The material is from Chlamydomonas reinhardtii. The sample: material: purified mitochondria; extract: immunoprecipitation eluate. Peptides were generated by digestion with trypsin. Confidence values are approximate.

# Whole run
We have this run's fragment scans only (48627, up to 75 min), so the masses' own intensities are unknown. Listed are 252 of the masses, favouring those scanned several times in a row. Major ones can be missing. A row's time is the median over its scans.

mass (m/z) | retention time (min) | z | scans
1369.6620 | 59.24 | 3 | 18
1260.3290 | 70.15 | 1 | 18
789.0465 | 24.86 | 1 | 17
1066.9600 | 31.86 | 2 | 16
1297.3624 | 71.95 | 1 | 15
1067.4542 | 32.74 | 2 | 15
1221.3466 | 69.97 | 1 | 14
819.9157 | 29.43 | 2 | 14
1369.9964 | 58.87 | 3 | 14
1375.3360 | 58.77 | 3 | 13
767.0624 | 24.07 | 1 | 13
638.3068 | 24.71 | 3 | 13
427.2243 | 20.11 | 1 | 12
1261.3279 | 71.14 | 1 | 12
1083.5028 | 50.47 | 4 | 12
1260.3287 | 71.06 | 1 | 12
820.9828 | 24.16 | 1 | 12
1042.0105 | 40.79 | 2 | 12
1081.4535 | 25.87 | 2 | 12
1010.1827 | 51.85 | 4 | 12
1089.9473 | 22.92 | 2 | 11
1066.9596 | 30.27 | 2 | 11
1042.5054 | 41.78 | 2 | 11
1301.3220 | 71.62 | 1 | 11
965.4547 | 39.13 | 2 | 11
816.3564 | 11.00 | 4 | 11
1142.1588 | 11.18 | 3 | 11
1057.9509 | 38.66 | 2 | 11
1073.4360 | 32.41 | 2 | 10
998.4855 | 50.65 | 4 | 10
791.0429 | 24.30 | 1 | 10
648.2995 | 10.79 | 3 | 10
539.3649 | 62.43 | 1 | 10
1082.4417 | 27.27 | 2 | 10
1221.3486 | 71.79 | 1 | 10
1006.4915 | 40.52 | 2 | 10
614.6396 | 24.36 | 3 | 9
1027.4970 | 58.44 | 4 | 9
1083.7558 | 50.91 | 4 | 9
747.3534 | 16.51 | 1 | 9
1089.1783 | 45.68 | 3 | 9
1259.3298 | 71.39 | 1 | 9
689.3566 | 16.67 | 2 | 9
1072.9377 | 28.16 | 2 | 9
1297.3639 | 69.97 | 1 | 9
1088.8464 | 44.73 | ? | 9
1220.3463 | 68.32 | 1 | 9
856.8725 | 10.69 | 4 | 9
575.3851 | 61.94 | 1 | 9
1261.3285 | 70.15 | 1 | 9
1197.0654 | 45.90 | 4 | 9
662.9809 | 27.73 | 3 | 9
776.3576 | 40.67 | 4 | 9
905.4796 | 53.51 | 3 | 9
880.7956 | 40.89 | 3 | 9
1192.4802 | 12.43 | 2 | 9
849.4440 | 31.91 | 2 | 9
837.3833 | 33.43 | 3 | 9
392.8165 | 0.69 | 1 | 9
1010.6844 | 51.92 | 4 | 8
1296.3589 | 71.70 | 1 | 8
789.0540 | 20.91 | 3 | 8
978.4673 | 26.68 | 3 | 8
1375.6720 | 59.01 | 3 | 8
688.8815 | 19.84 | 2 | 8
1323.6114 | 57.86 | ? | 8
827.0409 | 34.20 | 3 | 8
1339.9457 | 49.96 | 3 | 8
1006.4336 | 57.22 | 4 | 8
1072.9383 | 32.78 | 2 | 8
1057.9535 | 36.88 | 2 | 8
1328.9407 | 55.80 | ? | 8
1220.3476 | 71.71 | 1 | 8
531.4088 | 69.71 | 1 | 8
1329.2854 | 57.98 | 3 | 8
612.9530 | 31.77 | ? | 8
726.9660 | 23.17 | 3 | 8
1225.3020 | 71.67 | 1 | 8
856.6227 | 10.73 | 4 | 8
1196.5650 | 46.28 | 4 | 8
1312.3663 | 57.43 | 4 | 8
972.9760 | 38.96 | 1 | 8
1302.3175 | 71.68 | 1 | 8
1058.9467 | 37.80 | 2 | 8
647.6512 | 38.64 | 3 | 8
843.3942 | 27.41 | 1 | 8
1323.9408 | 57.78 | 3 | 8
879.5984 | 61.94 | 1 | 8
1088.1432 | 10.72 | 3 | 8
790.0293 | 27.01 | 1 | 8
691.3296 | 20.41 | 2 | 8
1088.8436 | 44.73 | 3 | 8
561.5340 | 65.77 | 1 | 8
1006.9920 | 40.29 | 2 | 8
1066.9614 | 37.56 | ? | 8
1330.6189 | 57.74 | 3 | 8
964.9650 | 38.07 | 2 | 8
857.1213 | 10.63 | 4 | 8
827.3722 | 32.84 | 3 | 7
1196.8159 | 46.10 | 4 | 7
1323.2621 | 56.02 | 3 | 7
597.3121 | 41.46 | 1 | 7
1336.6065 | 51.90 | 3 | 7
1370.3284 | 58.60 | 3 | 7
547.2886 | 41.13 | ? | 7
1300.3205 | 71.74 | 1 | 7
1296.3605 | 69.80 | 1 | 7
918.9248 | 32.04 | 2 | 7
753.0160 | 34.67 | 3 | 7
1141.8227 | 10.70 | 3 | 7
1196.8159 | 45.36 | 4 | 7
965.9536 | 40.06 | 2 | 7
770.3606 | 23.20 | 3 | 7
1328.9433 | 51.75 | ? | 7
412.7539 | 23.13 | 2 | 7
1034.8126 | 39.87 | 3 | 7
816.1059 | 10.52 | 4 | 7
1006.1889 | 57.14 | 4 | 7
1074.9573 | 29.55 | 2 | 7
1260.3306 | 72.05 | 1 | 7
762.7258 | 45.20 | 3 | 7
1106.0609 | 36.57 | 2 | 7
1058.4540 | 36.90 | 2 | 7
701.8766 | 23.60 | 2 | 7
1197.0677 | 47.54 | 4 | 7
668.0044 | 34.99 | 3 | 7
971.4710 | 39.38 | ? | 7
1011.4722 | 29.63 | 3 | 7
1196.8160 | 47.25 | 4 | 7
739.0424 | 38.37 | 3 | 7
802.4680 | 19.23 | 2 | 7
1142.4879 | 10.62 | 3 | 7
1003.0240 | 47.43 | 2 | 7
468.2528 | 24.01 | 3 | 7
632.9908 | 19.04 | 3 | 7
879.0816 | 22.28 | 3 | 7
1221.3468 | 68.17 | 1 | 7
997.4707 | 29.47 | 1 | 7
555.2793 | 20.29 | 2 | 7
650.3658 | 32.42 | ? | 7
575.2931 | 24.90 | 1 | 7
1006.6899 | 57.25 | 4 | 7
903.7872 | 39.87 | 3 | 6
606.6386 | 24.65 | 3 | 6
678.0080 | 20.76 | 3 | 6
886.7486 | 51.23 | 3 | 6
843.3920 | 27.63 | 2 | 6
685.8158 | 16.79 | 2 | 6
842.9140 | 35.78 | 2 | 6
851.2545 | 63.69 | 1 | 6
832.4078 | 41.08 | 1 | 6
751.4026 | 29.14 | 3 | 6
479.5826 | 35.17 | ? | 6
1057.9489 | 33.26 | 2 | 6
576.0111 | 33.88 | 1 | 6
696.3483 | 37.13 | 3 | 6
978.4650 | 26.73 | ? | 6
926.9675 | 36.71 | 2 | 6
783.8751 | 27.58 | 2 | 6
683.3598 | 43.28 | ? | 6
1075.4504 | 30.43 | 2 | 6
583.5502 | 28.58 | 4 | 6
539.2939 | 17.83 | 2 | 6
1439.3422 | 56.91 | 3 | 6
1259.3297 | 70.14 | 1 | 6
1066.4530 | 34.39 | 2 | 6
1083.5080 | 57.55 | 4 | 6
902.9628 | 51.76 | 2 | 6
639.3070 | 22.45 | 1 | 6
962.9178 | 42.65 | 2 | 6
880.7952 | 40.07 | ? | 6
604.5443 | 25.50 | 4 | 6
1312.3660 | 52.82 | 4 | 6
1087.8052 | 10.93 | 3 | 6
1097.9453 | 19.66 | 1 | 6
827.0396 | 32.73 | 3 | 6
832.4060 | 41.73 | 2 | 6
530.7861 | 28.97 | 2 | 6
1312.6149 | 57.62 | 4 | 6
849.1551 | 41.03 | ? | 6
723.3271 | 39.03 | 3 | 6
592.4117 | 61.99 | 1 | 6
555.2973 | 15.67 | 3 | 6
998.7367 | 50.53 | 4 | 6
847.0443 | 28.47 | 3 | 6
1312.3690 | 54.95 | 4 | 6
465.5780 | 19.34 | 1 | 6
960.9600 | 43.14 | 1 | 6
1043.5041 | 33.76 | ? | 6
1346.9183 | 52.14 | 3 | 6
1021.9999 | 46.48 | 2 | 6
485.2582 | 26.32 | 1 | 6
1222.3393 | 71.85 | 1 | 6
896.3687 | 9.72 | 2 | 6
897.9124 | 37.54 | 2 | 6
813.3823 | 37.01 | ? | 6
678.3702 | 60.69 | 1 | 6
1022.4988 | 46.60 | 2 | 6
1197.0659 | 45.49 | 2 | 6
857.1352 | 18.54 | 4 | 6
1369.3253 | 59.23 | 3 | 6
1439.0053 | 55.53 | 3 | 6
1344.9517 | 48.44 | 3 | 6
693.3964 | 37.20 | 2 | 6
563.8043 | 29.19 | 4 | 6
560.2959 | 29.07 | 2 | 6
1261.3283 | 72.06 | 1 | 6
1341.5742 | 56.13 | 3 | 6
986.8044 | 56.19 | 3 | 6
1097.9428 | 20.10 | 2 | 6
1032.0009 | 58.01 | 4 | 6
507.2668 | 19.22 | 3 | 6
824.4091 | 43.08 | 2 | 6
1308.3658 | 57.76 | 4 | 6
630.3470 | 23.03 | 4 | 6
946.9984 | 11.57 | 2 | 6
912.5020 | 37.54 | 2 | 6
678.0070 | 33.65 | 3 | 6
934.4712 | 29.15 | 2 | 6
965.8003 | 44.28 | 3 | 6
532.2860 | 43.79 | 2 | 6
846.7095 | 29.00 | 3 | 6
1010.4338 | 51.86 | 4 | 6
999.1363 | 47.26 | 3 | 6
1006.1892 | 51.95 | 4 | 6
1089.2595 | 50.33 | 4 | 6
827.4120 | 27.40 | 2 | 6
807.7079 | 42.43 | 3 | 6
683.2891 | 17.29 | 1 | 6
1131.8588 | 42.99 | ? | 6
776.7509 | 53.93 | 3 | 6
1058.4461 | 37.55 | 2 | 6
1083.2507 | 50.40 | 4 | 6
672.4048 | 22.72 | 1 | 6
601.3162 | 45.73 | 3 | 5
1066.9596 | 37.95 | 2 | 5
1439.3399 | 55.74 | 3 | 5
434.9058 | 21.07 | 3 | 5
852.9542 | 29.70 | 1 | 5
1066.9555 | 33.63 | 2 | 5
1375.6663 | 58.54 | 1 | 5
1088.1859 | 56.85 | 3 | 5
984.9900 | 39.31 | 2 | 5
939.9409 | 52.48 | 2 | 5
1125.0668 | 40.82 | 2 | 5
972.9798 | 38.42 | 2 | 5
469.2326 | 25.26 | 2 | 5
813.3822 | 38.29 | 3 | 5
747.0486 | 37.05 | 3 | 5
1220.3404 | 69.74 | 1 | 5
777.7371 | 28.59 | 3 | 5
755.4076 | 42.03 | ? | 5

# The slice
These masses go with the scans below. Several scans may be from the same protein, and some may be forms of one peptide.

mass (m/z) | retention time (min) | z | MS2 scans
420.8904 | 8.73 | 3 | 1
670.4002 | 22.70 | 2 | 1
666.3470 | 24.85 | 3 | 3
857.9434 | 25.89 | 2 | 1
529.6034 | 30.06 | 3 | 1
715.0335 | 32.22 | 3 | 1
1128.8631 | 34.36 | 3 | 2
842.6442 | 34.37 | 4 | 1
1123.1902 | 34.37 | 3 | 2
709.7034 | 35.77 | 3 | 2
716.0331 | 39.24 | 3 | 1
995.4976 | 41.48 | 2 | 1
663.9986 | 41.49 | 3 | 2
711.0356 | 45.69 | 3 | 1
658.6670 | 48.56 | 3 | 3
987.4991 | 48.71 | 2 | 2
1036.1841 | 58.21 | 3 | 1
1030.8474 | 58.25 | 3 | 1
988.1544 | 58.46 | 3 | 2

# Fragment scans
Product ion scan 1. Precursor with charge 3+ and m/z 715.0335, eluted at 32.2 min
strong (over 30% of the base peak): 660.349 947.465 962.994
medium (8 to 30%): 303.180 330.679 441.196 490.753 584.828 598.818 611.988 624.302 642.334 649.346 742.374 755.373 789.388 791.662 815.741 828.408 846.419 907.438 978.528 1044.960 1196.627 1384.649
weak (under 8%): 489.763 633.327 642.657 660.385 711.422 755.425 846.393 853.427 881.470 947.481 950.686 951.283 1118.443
Assignment: FAPPKVAGVDDVTGEPLM[+15.9949]QR
Probability: 90%
Annotated peaks: y2 at 303.180, y5²⁺ at 330.679, b12²⁺ at 598.818, y18³⁺ at 642.334, b13²⁺ at 649.346, y5 at 660.349, b7 at 711.422, b15²⁺ at 742.374, y6 at 789.388, y7-H2O at 828.408, y7 at 846.419, y8 at 947.465, y18²⁺ at 962.994, b12 at 1196.627

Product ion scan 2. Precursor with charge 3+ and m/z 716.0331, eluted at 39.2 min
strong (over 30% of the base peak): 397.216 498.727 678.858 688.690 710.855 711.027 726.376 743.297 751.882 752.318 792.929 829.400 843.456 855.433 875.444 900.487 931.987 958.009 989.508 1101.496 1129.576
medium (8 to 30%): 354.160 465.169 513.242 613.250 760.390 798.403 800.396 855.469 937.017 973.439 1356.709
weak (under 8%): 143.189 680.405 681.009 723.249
Assignment: PADLTEVSTEALM[+15.9949]AEIQRR
Probability: 90%
Annotated peaks: b4 at 397.216, y12²⁺ at 710.855, b7 at 726.376, y13-NH3²⁺ at 751.882, y13²⁺ at 760.390, y15²⁺ at 875.444, y16²⁺ at 931.987, y17²⁺ at 989.508

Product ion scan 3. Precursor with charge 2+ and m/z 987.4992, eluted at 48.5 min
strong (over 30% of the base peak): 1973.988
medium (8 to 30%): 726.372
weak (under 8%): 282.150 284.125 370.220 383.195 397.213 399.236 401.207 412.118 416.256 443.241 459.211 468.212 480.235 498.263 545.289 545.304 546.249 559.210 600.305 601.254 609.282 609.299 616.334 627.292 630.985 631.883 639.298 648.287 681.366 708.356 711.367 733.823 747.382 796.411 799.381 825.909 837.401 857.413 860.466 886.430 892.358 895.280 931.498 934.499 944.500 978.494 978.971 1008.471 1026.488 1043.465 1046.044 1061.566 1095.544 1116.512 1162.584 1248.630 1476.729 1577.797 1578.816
Assignment: PADLTEVSTEALMAEIQR
Probability: 99%
Annotated peaks: b3 at 284.125, b4 at 397.213, y3-NH3 at 399.236, y3 at 416.256, internal DLTE at 459.211, b5 at 498.263, y4 at 545.304, b6-H2O at 609.282, y5 at 616.334, b6 at 627.292, b7-H2O at 708.356, b7 at 726.372, y6 at 747.382, y7 at 860.466, y8 at 931.498, p-H2O²⁺ at 978.494, p-NH3²⁺ at 978.971, y11 at 1248.630, y13 at 1476.729, y14 at 1577.797, p at 1973.988

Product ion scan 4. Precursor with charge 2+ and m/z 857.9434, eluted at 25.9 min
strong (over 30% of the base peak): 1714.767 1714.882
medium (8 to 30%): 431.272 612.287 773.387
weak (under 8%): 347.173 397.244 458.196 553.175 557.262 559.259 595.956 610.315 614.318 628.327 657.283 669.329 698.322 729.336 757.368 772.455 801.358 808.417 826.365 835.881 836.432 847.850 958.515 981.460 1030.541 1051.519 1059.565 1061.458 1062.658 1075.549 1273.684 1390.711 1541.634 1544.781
Assignment: VAGVDDVTGEPLMQRK
Probability: 90%
Annotated peaks: y3 at 431.272, b6 at 557.262, y11-H2O²⁺ at 628.327, b8 at 757.368, y6 at 772.455, y15²⁺ at 808.417, y8 at 958.515, y9 at 1059.565, y14 at 1544.781, p at 1714.882

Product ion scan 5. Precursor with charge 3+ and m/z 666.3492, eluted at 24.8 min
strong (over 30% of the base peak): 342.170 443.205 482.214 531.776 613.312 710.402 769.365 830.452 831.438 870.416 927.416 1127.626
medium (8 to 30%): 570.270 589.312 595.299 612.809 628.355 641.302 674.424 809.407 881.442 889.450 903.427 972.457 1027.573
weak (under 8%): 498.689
Assignment: LGAFHDQTTPVIQHYAAK
Probability: 90%
Annotated peaks: internal HYAA at 443.205, y5 at 589.312, a6 at 613.312, b6 at 641.302, b7 at 769.365, y7 at 830.452, b8 at 870.416, b16-H2O²⁺ at 881.442, y10 at 1127.626

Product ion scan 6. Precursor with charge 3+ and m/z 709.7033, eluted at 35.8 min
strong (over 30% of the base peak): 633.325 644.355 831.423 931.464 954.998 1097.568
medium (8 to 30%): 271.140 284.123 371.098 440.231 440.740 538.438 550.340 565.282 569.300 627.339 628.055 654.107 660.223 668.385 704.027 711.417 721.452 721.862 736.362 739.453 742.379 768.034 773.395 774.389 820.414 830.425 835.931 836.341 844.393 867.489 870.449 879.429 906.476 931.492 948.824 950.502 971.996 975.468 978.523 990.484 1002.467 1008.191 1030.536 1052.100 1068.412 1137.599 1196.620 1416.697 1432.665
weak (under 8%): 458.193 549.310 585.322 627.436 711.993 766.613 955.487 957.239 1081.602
Compared with scan 1, the neutral mass is about 15.99 Da lighter. The peaks in common include that scan's b7, b12 and b15²⁺. Moved by the same mass, divided by the ion's charge: that scan's y5 to 644.355, y6 to 773.395, y7 to 830.425, y8 to 931.464, y18²⁺ to 954.998.
Assignment: FAPPKVAGVDDVTGEPLMQR
Probability: 90%
Annotated peaks: internal GEP at 284.123, y5-NH3 at 627.339, y5 at 644.355, p-NH3³⁺ at 704.027, b7 at 711.417, b15²⁺ at 742.379, y6 at 773.395, y7 at 830.425, y17²⁺ at 906.476, y8 at 931.464, y18²⁺ at 954.998, y9 at 1030.536, b11 at 1097.568, b12 at 1196.620, y13 at 1416.697

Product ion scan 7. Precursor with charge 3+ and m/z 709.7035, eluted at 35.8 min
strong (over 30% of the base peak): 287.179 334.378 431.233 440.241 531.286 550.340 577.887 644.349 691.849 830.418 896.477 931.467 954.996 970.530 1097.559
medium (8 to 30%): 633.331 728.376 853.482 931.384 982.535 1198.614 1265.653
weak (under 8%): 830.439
Same precursor as scan 6 and at about the same time. Recurring here: scan 6's b11, y5, y7, y8 and y18²⁺.
Assignment: FAPPKVAGVDDVTGEPLMQR
Probability: 90%
Annotated peaks: y5 at 644.349, y7 at 830.418, y8 at 931.467, y18²⁺ at 954.996, b10 at 982.535, b11 at 1097.559

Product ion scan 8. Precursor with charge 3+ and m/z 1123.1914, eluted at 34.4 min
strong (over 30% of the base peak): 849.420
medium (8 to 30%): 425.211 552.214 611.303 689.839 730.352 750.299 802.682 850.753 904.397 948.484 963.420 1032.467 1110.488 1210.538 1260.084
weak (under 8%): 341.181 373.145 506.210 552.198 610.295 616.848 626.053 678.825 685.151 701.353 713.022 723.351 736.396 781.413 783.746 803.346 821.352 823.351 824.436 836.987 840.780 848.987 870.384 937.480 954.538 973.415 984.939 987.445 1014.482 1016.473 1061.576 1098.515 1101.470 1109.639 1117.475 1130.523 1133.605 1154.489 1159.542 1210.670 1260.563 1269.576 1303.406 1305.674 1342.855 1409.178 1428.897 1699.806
Assignment: MGAYEPATAASTGAAAEEAGGAGAGDALVPAAGGASYR
Probability: 60%
Other possibilities: other, probability 40%
Annotated peaks: internal PATA at 341.181, y3 at 425.211, b5 at 552.214, y6 at 610.295, b8-H2O at 803.346, b8 at 821.352, y9 at 849.420, y10 at 948.484, b10 at 963.420, y11 at 1061.576, y27²⁺ at 1159.542

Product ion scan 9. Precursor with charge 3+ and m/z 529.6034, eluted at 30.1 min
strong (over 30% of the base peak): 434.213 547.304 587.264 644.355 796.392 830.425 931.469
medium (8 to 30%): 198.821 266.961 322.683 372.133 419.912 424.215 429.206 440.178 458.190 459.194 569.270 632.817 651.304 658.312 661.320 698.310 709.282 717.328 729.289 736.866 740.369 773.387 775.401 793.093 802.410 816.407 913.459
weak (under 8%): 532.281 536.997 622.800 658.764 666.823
Relative to scan 6, this peptide measures about 540.30 Da lighter. Shared peaks include that scan's y5, y6, y7 and y8.
Assignment: VAGVDDVTGEPLMQR
Probability: 90%
Annotated peaks: y5²⁺ at 322.683, b5-H2O at 424.215, y3 at 434.213, y4 at 547.304, y5 at 644.355, y6 at 773.387, b9-H2O at 796.392, y7 at 830.425, y8-H2O at 913.459, y8 at 931.469

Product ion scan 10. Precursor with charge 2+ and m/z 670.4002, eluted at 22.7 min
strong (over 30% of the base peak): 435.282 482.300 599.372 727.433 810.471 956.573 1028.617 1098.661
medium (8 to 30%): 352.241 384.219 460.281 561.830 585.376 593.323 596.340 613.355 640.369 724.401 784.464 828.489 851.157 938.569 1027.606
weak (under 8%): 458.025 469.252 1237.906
Assignment: AAVAAKTPLGLEAK
Probability: 99%
Annotated peaks: b5 at 384.219, y4 at 460.281, b12²⁺ at 561.830, b7-NH3 at 596.340, y12²⁺ at 599.372, b7 at 613.355, y7 at 727.433, y8-H2O at 810.471, y8 at 828.489, y9-H2O at 938.569, y9 at 956.573, y10 at 1027.606, y11 at 1098.661

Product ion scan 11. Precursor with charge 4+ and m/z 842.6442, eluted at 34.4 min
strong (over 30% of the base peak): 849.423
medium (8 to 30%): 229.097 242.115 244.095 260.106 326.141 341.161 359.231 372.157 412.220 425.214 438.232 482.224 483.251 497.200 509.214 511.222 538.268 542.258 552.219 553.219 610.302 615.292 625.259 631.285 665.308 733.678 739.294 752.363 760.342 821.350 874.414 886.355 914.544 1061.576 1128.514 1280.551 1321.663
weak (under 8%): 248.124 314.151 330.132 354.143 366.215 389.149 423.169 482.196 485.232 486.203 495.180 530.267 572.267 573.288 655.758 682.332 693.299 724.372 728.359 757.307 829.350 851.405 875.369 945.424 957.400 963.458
Assignment: MGAYEPATAASTGAAAEEAGGAGAGDALVPAAGGASYR
Probability: 60%
Other possibilities: other, probability 40%
Annotated peaks: internal AGD at 244.095, b3 at 260.106, internal AEE at 330.132, internal PATAA at 412.220, b4 at 423.169, y3 at 425.214, b5 at 552.219, y6 at 610.302, y8 at 752.363, b8 at 821.350, y9 at 849.423, b10-H2O at 945.424, y11 at 1061.576

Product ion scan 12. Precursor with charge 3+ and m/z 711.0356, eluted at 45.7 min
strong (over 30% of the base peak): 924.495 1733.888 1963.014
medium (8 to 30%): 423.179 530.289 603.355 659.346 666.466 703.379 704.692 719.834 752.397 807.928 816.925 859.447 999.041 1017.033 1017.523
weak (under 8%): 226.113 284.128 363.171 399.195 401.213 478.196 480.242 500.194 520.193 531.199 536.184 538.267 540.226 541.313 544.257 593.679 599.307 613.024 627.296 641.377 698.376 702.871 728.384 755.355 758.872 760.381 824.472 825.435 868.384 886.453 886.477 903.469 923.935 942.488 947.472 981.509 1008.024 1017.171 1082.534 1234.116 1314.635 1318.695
Assignment: PADLTEVSTEALMAEIQRR selected as M+1
Probability: 99%
Annotated peaks: b3 at 284.128, b5-H2O at 480.242, a6 at 599.307, b6 at 627.296, y11²⁺ at 659.346, y12²⁺ at 702.871, y12²⁺+i at 703.379, p-H2O³⁺ at 704.692, y13²⁺ at 752.397, y14-H2O²⁺ at 807.928, y14²⁺ at 816.925, y7-NH3 at 886.453, y7 at 903.469, y17²⁺ at 981.509, y18-H2O²⁺ at 1008.024, y18²⁺ at 1017.033, y15 at 1733.888

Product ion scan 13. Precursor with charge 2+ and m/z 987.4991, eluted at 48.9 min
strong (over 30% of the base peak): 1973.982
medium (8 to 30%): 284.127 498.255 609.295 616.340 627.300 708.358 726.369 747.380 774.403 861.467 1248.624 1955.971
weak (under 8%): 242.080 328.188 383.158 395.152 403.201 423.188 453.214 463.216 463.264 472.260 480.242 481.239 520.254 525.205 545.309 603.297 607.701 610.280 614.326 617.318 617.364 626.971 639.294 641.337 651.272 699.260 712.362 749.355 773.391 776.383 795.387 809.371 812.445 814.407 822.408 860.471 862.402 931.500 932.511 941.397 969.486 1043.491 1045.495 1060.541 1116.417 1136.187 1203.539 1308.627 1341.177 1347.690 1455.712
The same precursor as scan 3 and at about the same time. The peaks in common include that scan's b6, b7, y4, y5, y6, y7, y8 and y11.
Assignment: PADLTEVSTEALMAEIQR
Probability: 99%
Annotated peaks: b3 at 284.127, b5-H2O at 480.242, b5 at 498.255, y4 at 545.309, b6-H2O at 609.295, y5 at 616.340, b6 at 627.300, b7-H2O at 708.358, b7 at 726.369, y6 at 747.380, b8-H2O at 795.387, y7 at 860.471, y8 at 931.500, b10 at 1043.491, y9 at 1060.541, y11 at 1248.624, y12 at 1347.690, p at 1973.982

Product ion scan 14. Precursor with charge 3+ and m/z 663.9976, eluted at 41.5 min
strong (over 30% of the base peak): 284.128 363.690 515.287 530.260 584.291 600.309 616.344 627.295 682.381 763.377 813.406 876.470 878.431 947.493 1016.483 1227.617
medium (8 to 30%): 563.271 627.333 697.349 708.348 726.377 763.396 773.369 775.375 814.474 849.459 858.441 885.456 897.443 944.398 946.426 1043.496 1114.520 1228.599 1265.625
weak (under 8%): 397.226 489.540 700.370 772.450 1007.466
Against scan 3, this peptide measures about 15.99 Da heavier. The peaks in common include that scan's b3, b6, b7 and y5. Moved by the same mass: that scan's y6 to 763.377, y7 to 876.470, y8 to 947.493.
Assignment: PADLTEVSTEALM[+15.9949]AEIQR
Probability: 90%
Annotated peaks: b3 at 284.128, y9-NH3²⁺ at 530.260, y5 at 616.344, b6 at 627.295, b7-H2O at 708.348, b7 at 726.377, y6 at 763.377, b8 at 813.406, y7-H2O at 858.441, y7 at 876.470, y8 at 947.493, b10 at 1043.496, b11 at 1114.520, b12 at 1227.617

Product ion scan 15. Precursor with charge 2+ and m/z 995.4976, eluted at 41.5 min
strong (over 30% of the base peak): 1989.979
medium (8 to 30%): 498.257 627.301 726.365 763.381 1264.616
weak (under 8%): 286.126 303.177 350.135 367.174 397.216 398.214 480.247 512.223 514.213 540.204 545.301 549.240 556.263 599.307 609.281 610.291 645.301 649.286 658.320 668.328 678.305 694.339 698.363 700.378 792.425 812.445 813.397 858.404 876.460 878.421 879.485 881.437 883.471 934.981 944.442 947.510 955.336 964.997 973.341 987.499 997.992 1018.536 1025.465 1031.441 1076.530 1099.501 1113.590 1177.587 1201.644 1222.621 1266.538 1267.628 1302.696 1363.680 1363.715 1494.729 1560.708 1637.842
The same neutral mass as scan 14, in a different charge state and at about the same time. The peaks in common include scan 14's b6, b7, b8, y6, y7 and y8.
Assignment: PADLTEVSTEALM[+15.9949]AEIQR
Probability: 99%
Annotated peaks: y2 at 303.177, b4 at 397.216, b5-H2O at 480.247, b5 at 498.257, y4 at 545.301, y5-NH3 at 599.307, b6-H2O at 609.281, b6 at 627.301, b7 at 726.365, y6 at 763.381, b8 at 813.397, y7 at 876.460, y8 at 947.510, b10-H2O at 1025.465, y9 at 1076.530, y10-CH4SO at 1113.590, y10 at 1177.587, y11 at 1264.616, y12 at 1363.680, p at 1989.979

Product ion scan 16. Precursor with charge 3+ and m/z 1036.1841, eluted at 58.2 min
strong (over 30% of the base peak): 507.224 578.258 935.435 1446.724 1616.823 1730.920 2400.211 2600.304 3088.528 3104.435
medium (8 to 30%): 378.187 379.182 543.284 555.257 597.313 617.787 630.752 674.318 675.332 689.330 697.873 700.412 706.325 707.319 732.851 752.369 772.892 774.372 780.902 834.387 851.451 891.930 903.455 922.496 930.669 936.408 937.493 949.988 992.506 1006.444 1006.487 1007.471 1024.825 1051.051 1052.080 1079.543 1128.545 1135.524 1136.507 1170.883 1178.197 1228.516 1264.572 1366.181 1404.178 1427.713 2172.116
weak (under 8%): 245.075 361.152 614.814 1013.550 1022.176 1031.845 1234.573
Assignment: KAM[+15.9949]ESGALVSDEIVIGLIEEATQQAEC[+57.0215]AK
Probability: 99%
Annotated peaks: y3-NH3 at 361.152, y3 at 378.187, y4 at 507.224, y5 at 578.258, b12²⁺ at 617.787, b13²⁺ at 674.318, y12²⁺ at 689.330, y6 at 706.325, y14²⁺ at 774.372, y7 at 834.387, b9 at 903.455, y8 at 935.435, y18-H2O²⁺ at 992.506, y9 at 1006.444, b20²⁺ at 1051.051, y10 at 1135.524, b12 at 1234.573, y11 at 1264.572, b14 at 1446.724, b16 at 1616.823, b21 at 2172.116, b25 at 2600.304

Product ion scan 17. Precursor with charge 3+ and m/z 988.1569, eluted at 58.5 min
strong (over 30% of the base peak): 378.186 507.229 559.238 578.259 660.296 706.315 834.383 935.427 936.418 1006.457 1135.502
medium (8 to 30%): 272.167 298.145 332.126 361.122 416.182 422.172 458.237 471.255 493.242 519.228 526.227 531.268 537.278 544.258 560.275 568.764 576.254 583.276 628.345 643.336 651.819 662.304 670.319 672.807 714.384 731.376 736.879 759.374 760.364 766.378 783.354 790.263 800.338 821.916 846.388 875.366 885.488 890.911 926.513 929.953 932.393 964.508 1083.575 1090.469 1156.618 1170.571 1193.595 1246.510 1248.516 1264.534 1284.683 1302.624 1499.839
Relative to scan 16, the neutral mass is about 144.08 Da lighter. Shared peaks include that scan's y3, y4, y5, y6, y7, y8, y9 and y10. Moved by the same mass: that scan's b9 to 759.374 (b8 here), b12 to 1090.469 (b11 here), b14 to 1302.624 (b13 here).
Assignment: AMESGALVSDEIVIGLIEEATQQAEC[+57.0215]AK
Probability: 99%
Annotated peaks: b3 at 332.126, y3 at 378.186, y4 at 507.229, y5 at 578.259, b7 at 660.296, y6 at 706.315, a8 at 731.376, b8 at 759.374, y15-H2O²⁺ at 821.916, y7 at 834.383, b9 at 846.388, y8 at 935.427, y9 at 1006.457, b11 at 1090.469, y10 at 1135.502, y11 at 1264.534, b13 at 1302.624

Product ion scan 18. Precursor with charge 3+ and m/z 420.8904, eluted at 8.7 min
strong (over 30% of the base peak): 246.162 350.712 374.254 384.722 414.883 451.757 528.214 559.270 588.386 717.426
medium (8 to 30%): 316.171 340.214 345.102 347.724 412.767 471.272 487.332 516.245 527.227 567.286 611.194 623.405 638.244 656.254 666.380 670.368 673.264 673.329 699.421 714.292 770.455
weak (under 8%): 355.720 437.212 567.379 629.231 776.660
Assignment: KDDNAETLKAR
Probability: 99%
Annotated peaks: internal DDN at 345.102, y3 at 374.254, p-H2O³⁺ at 414.883, y8²⁺ at 451.757, y4 at 487.332, y5 at 588.386, b6-NH3 at 656.254, y6-H2O at 699.421, y6 at 717.426, y7-H2O at 770.455

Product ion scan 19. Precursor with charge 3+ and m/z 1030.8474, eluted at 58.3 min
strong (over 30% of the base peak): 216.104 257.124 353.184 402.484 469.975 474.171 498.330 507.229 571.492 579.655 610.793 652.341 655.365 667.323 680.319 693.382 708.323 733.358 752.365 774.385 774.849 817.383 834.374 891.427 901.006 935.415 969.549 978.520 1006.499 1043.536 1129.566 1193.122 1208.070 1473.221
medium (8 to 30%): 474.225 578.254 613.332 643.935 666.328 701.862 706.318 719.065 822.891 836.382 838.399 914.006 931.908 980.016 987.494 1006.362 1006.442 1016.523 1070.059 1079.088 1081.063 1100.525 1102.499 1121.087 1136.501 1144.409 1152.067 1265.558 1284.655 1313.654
Against scan 16, the neutral mass is about 16.01 Da lighter. The peaks in common include that scan's y4, y5, y6, y7, y8 and y14²⁺. Moved by the same mass, divided by the ion's charge: that scan's b13²⁺ to 666.328.
Assignment: KAMESGALVSDEIVIGLIEEATQQAEC[+57.0215]AK
Probability: 90%
Annotated peaks: y4 at 507.229, y5 at 578.254, b13²⁺ at 666.328, y12-H2O²⁺ at 680.319, y6 at 706.318, y14²⁺ at 774.385, y7 at 834.374, b18²⁺ at 914.006, y8 at 935.415, b19²⁺ at 978.520, b21-NH3²⁺ at 1070.059, y21²⁺ at 1152.067, b23²⁺ at 1193.122, b13-H2O at 1313.654, y28-NH3²⁺ at 1473.221

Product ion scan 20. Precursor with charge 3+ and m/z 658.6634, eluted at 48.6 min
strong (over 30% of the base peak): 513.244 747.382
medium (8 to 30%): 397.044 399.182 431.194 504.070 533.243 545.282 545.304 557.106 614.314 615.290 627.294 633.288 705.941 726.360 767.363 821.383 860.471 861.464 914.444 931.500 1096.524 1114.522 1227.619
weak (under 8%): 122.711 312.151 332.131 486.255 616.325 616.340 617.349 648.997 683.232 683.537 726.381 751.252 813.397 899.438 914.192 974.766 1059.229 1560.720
Same neutral mass as scan 13, at another charge and at about the same time. The peaks in common include scan 13's b6, b7, y4, y5, y6, y7 and y8.
Assignment: PADLTEVSTEALMAEIQR
Probability: 99%
Annotated peaks: y4 at 545.304, y5 at 616.340, b6 at 627.294, b7 at 726.360, y6 at 747.382, b8 at 813.397, y7 at 860.471, b9 at 914.444, y8 at 931.500, b11-H2O at 1096.524, b11 at 1114.522, b12 at 1227.619

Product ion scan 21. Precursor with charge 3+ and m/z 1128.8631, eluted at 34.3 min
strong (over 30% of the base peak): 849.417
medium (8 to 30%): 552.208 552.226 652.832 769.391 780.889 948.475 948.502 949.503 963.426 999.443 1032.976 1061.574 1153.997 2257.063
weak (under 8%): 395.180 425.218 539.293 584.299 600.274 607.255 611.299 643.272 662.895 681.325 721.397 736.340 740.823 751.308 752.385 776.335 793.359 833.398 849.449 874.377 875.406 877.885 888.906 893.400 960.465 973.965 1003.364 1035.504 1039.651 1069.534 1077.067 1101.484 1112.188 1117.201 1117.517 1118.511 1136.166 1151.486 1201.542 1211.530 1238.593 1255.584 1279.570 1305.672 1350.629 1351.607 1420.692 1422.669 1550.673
Assignment: MGAYEP[+15.9949]ATAASTGAAAEEAGGAGAGDALVPAAGGASYR selected as M+1
Probability: 80%
Other possibilities: M[+15.9949]GAYEPATAASTGAAAEEAGGAGAGDALVPAAGGASYR selected as M+1, probability 10%
Annotated peaks (top candidate): y3 at 425.218, b5 at 552.208, y14²⁺ at 652.832, y7 at 681.325, y17²⁺ at 752.385, y18²⁺ at 780.889, y9 at 849.417, y10 at 948.502, y10+i at 949.503, y22²⁺ at 973.965, y11 at 1061.574, y29²⁺ at 1238.593

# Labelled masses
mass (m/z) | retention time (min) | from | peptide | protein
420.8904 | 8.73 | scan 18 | KDDNAETLKAR | adenylate kinase (A0A2K3D5Q3)
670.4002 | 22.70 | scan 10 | AAVAAKTPLGLEAK | adenylate kinase (A0A2K3D5Q3)
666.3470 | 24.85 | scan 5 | LGAFHDQTTPVIQHYAAK | adenylate kinase (A0A2K3D5Q3)
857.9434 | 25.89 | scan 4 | VAGVDDVTGEPLMQRK | adenylate kinase (A0A2K3D5Q3)
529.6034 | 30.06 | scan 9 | VAGVDDVTGEPLMQR | adenylate kinase (A0A2K3D5Q3)
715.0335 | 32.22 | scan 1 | FAPPKVAGVDDVTGEPLM[+15.9949]QR | adenylate kinase (A0A2K3D5Q3)
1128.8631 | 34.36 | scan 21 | MGAYEP[+15.9949]ATAASTGAAAEEAGGAGAGDALVPAAGGASYR selected as M+1 (site uncertain) | Uncharacterized protein (A0A2K3E198)
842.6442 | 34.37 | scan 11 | MGAYEPATAASTGAAAEEAGGAGAGDALVPAAGGASYR (uncertain) | Uncharacterized protein (A0A2K3E198), if the peptide is right
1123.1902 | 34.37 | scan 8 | MGAYEPATAASTGAAAEEAGGAGAGDALVPAAGGASYR (uncertain) | Uncharacterized protein (A0A2K3E198), if the peptide is right
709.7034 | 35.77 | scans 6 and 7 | FAPPKVAGVDDVTGEPLMQR | adenylate kinase (A0A2K3D5Q3)
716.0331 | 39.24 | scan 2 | PADLTEVSTEALM[+15.9949]AEIQRR | adenylate kinase (A0A2K3D5Q3)
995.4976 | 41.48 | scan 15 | PADLTEVSTEALM[+15.9949]AEIQR | adenylate kinase (A0A2K3D5Q3)
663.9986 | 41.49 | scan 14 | PADLTEVSTEALM[+15.9949]AEIQR | adenylate kinase (A0A2K3D5Q3)
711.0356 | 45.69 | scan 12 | PADLTEVSTEALMAEIQRR selected as M+1 | adenylate kinase (A0A2K3D5Q3)
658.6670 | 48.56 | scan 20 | PADLTEVSTEALMAEIQR | adenylate kinase (A0A2K3D5Q3)
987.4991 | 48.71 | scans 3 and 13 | PADLTEVSTEALMAEIQR | adenylate kinase (A0A2K3D5Q3)
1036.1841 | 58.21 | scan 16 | KAM[+15.9949]ESGALVSDEIVIGLIEEATQQAEC[+57.0215]AK | adenylate kinase (A0A2K3D5Q3)
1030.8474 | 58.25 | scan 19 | KAMESGALVSDEIVIGLIEEATQQAEC[+57.0215]AK | adenylate kinase (A0A2K3D5Q3)
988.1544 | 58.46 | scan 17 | AMESGALVSDEIVIGLIEEATQQAEC[+57.0215]AK | adenylate kinase (A0A2K3D5Q3)

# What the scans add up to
- Scans 1, 2, 3, 4, 5, 6, 7, 9, 10, 12, 13, 14, 15, 16, 17, 18, 19 and 20: 10 peptides of adenylate kinase (CHLRE_12g557600v5, A0A2K3D5Q3). These scans cover residues 2-20, 65-107 and 169-217 of its 240 residues.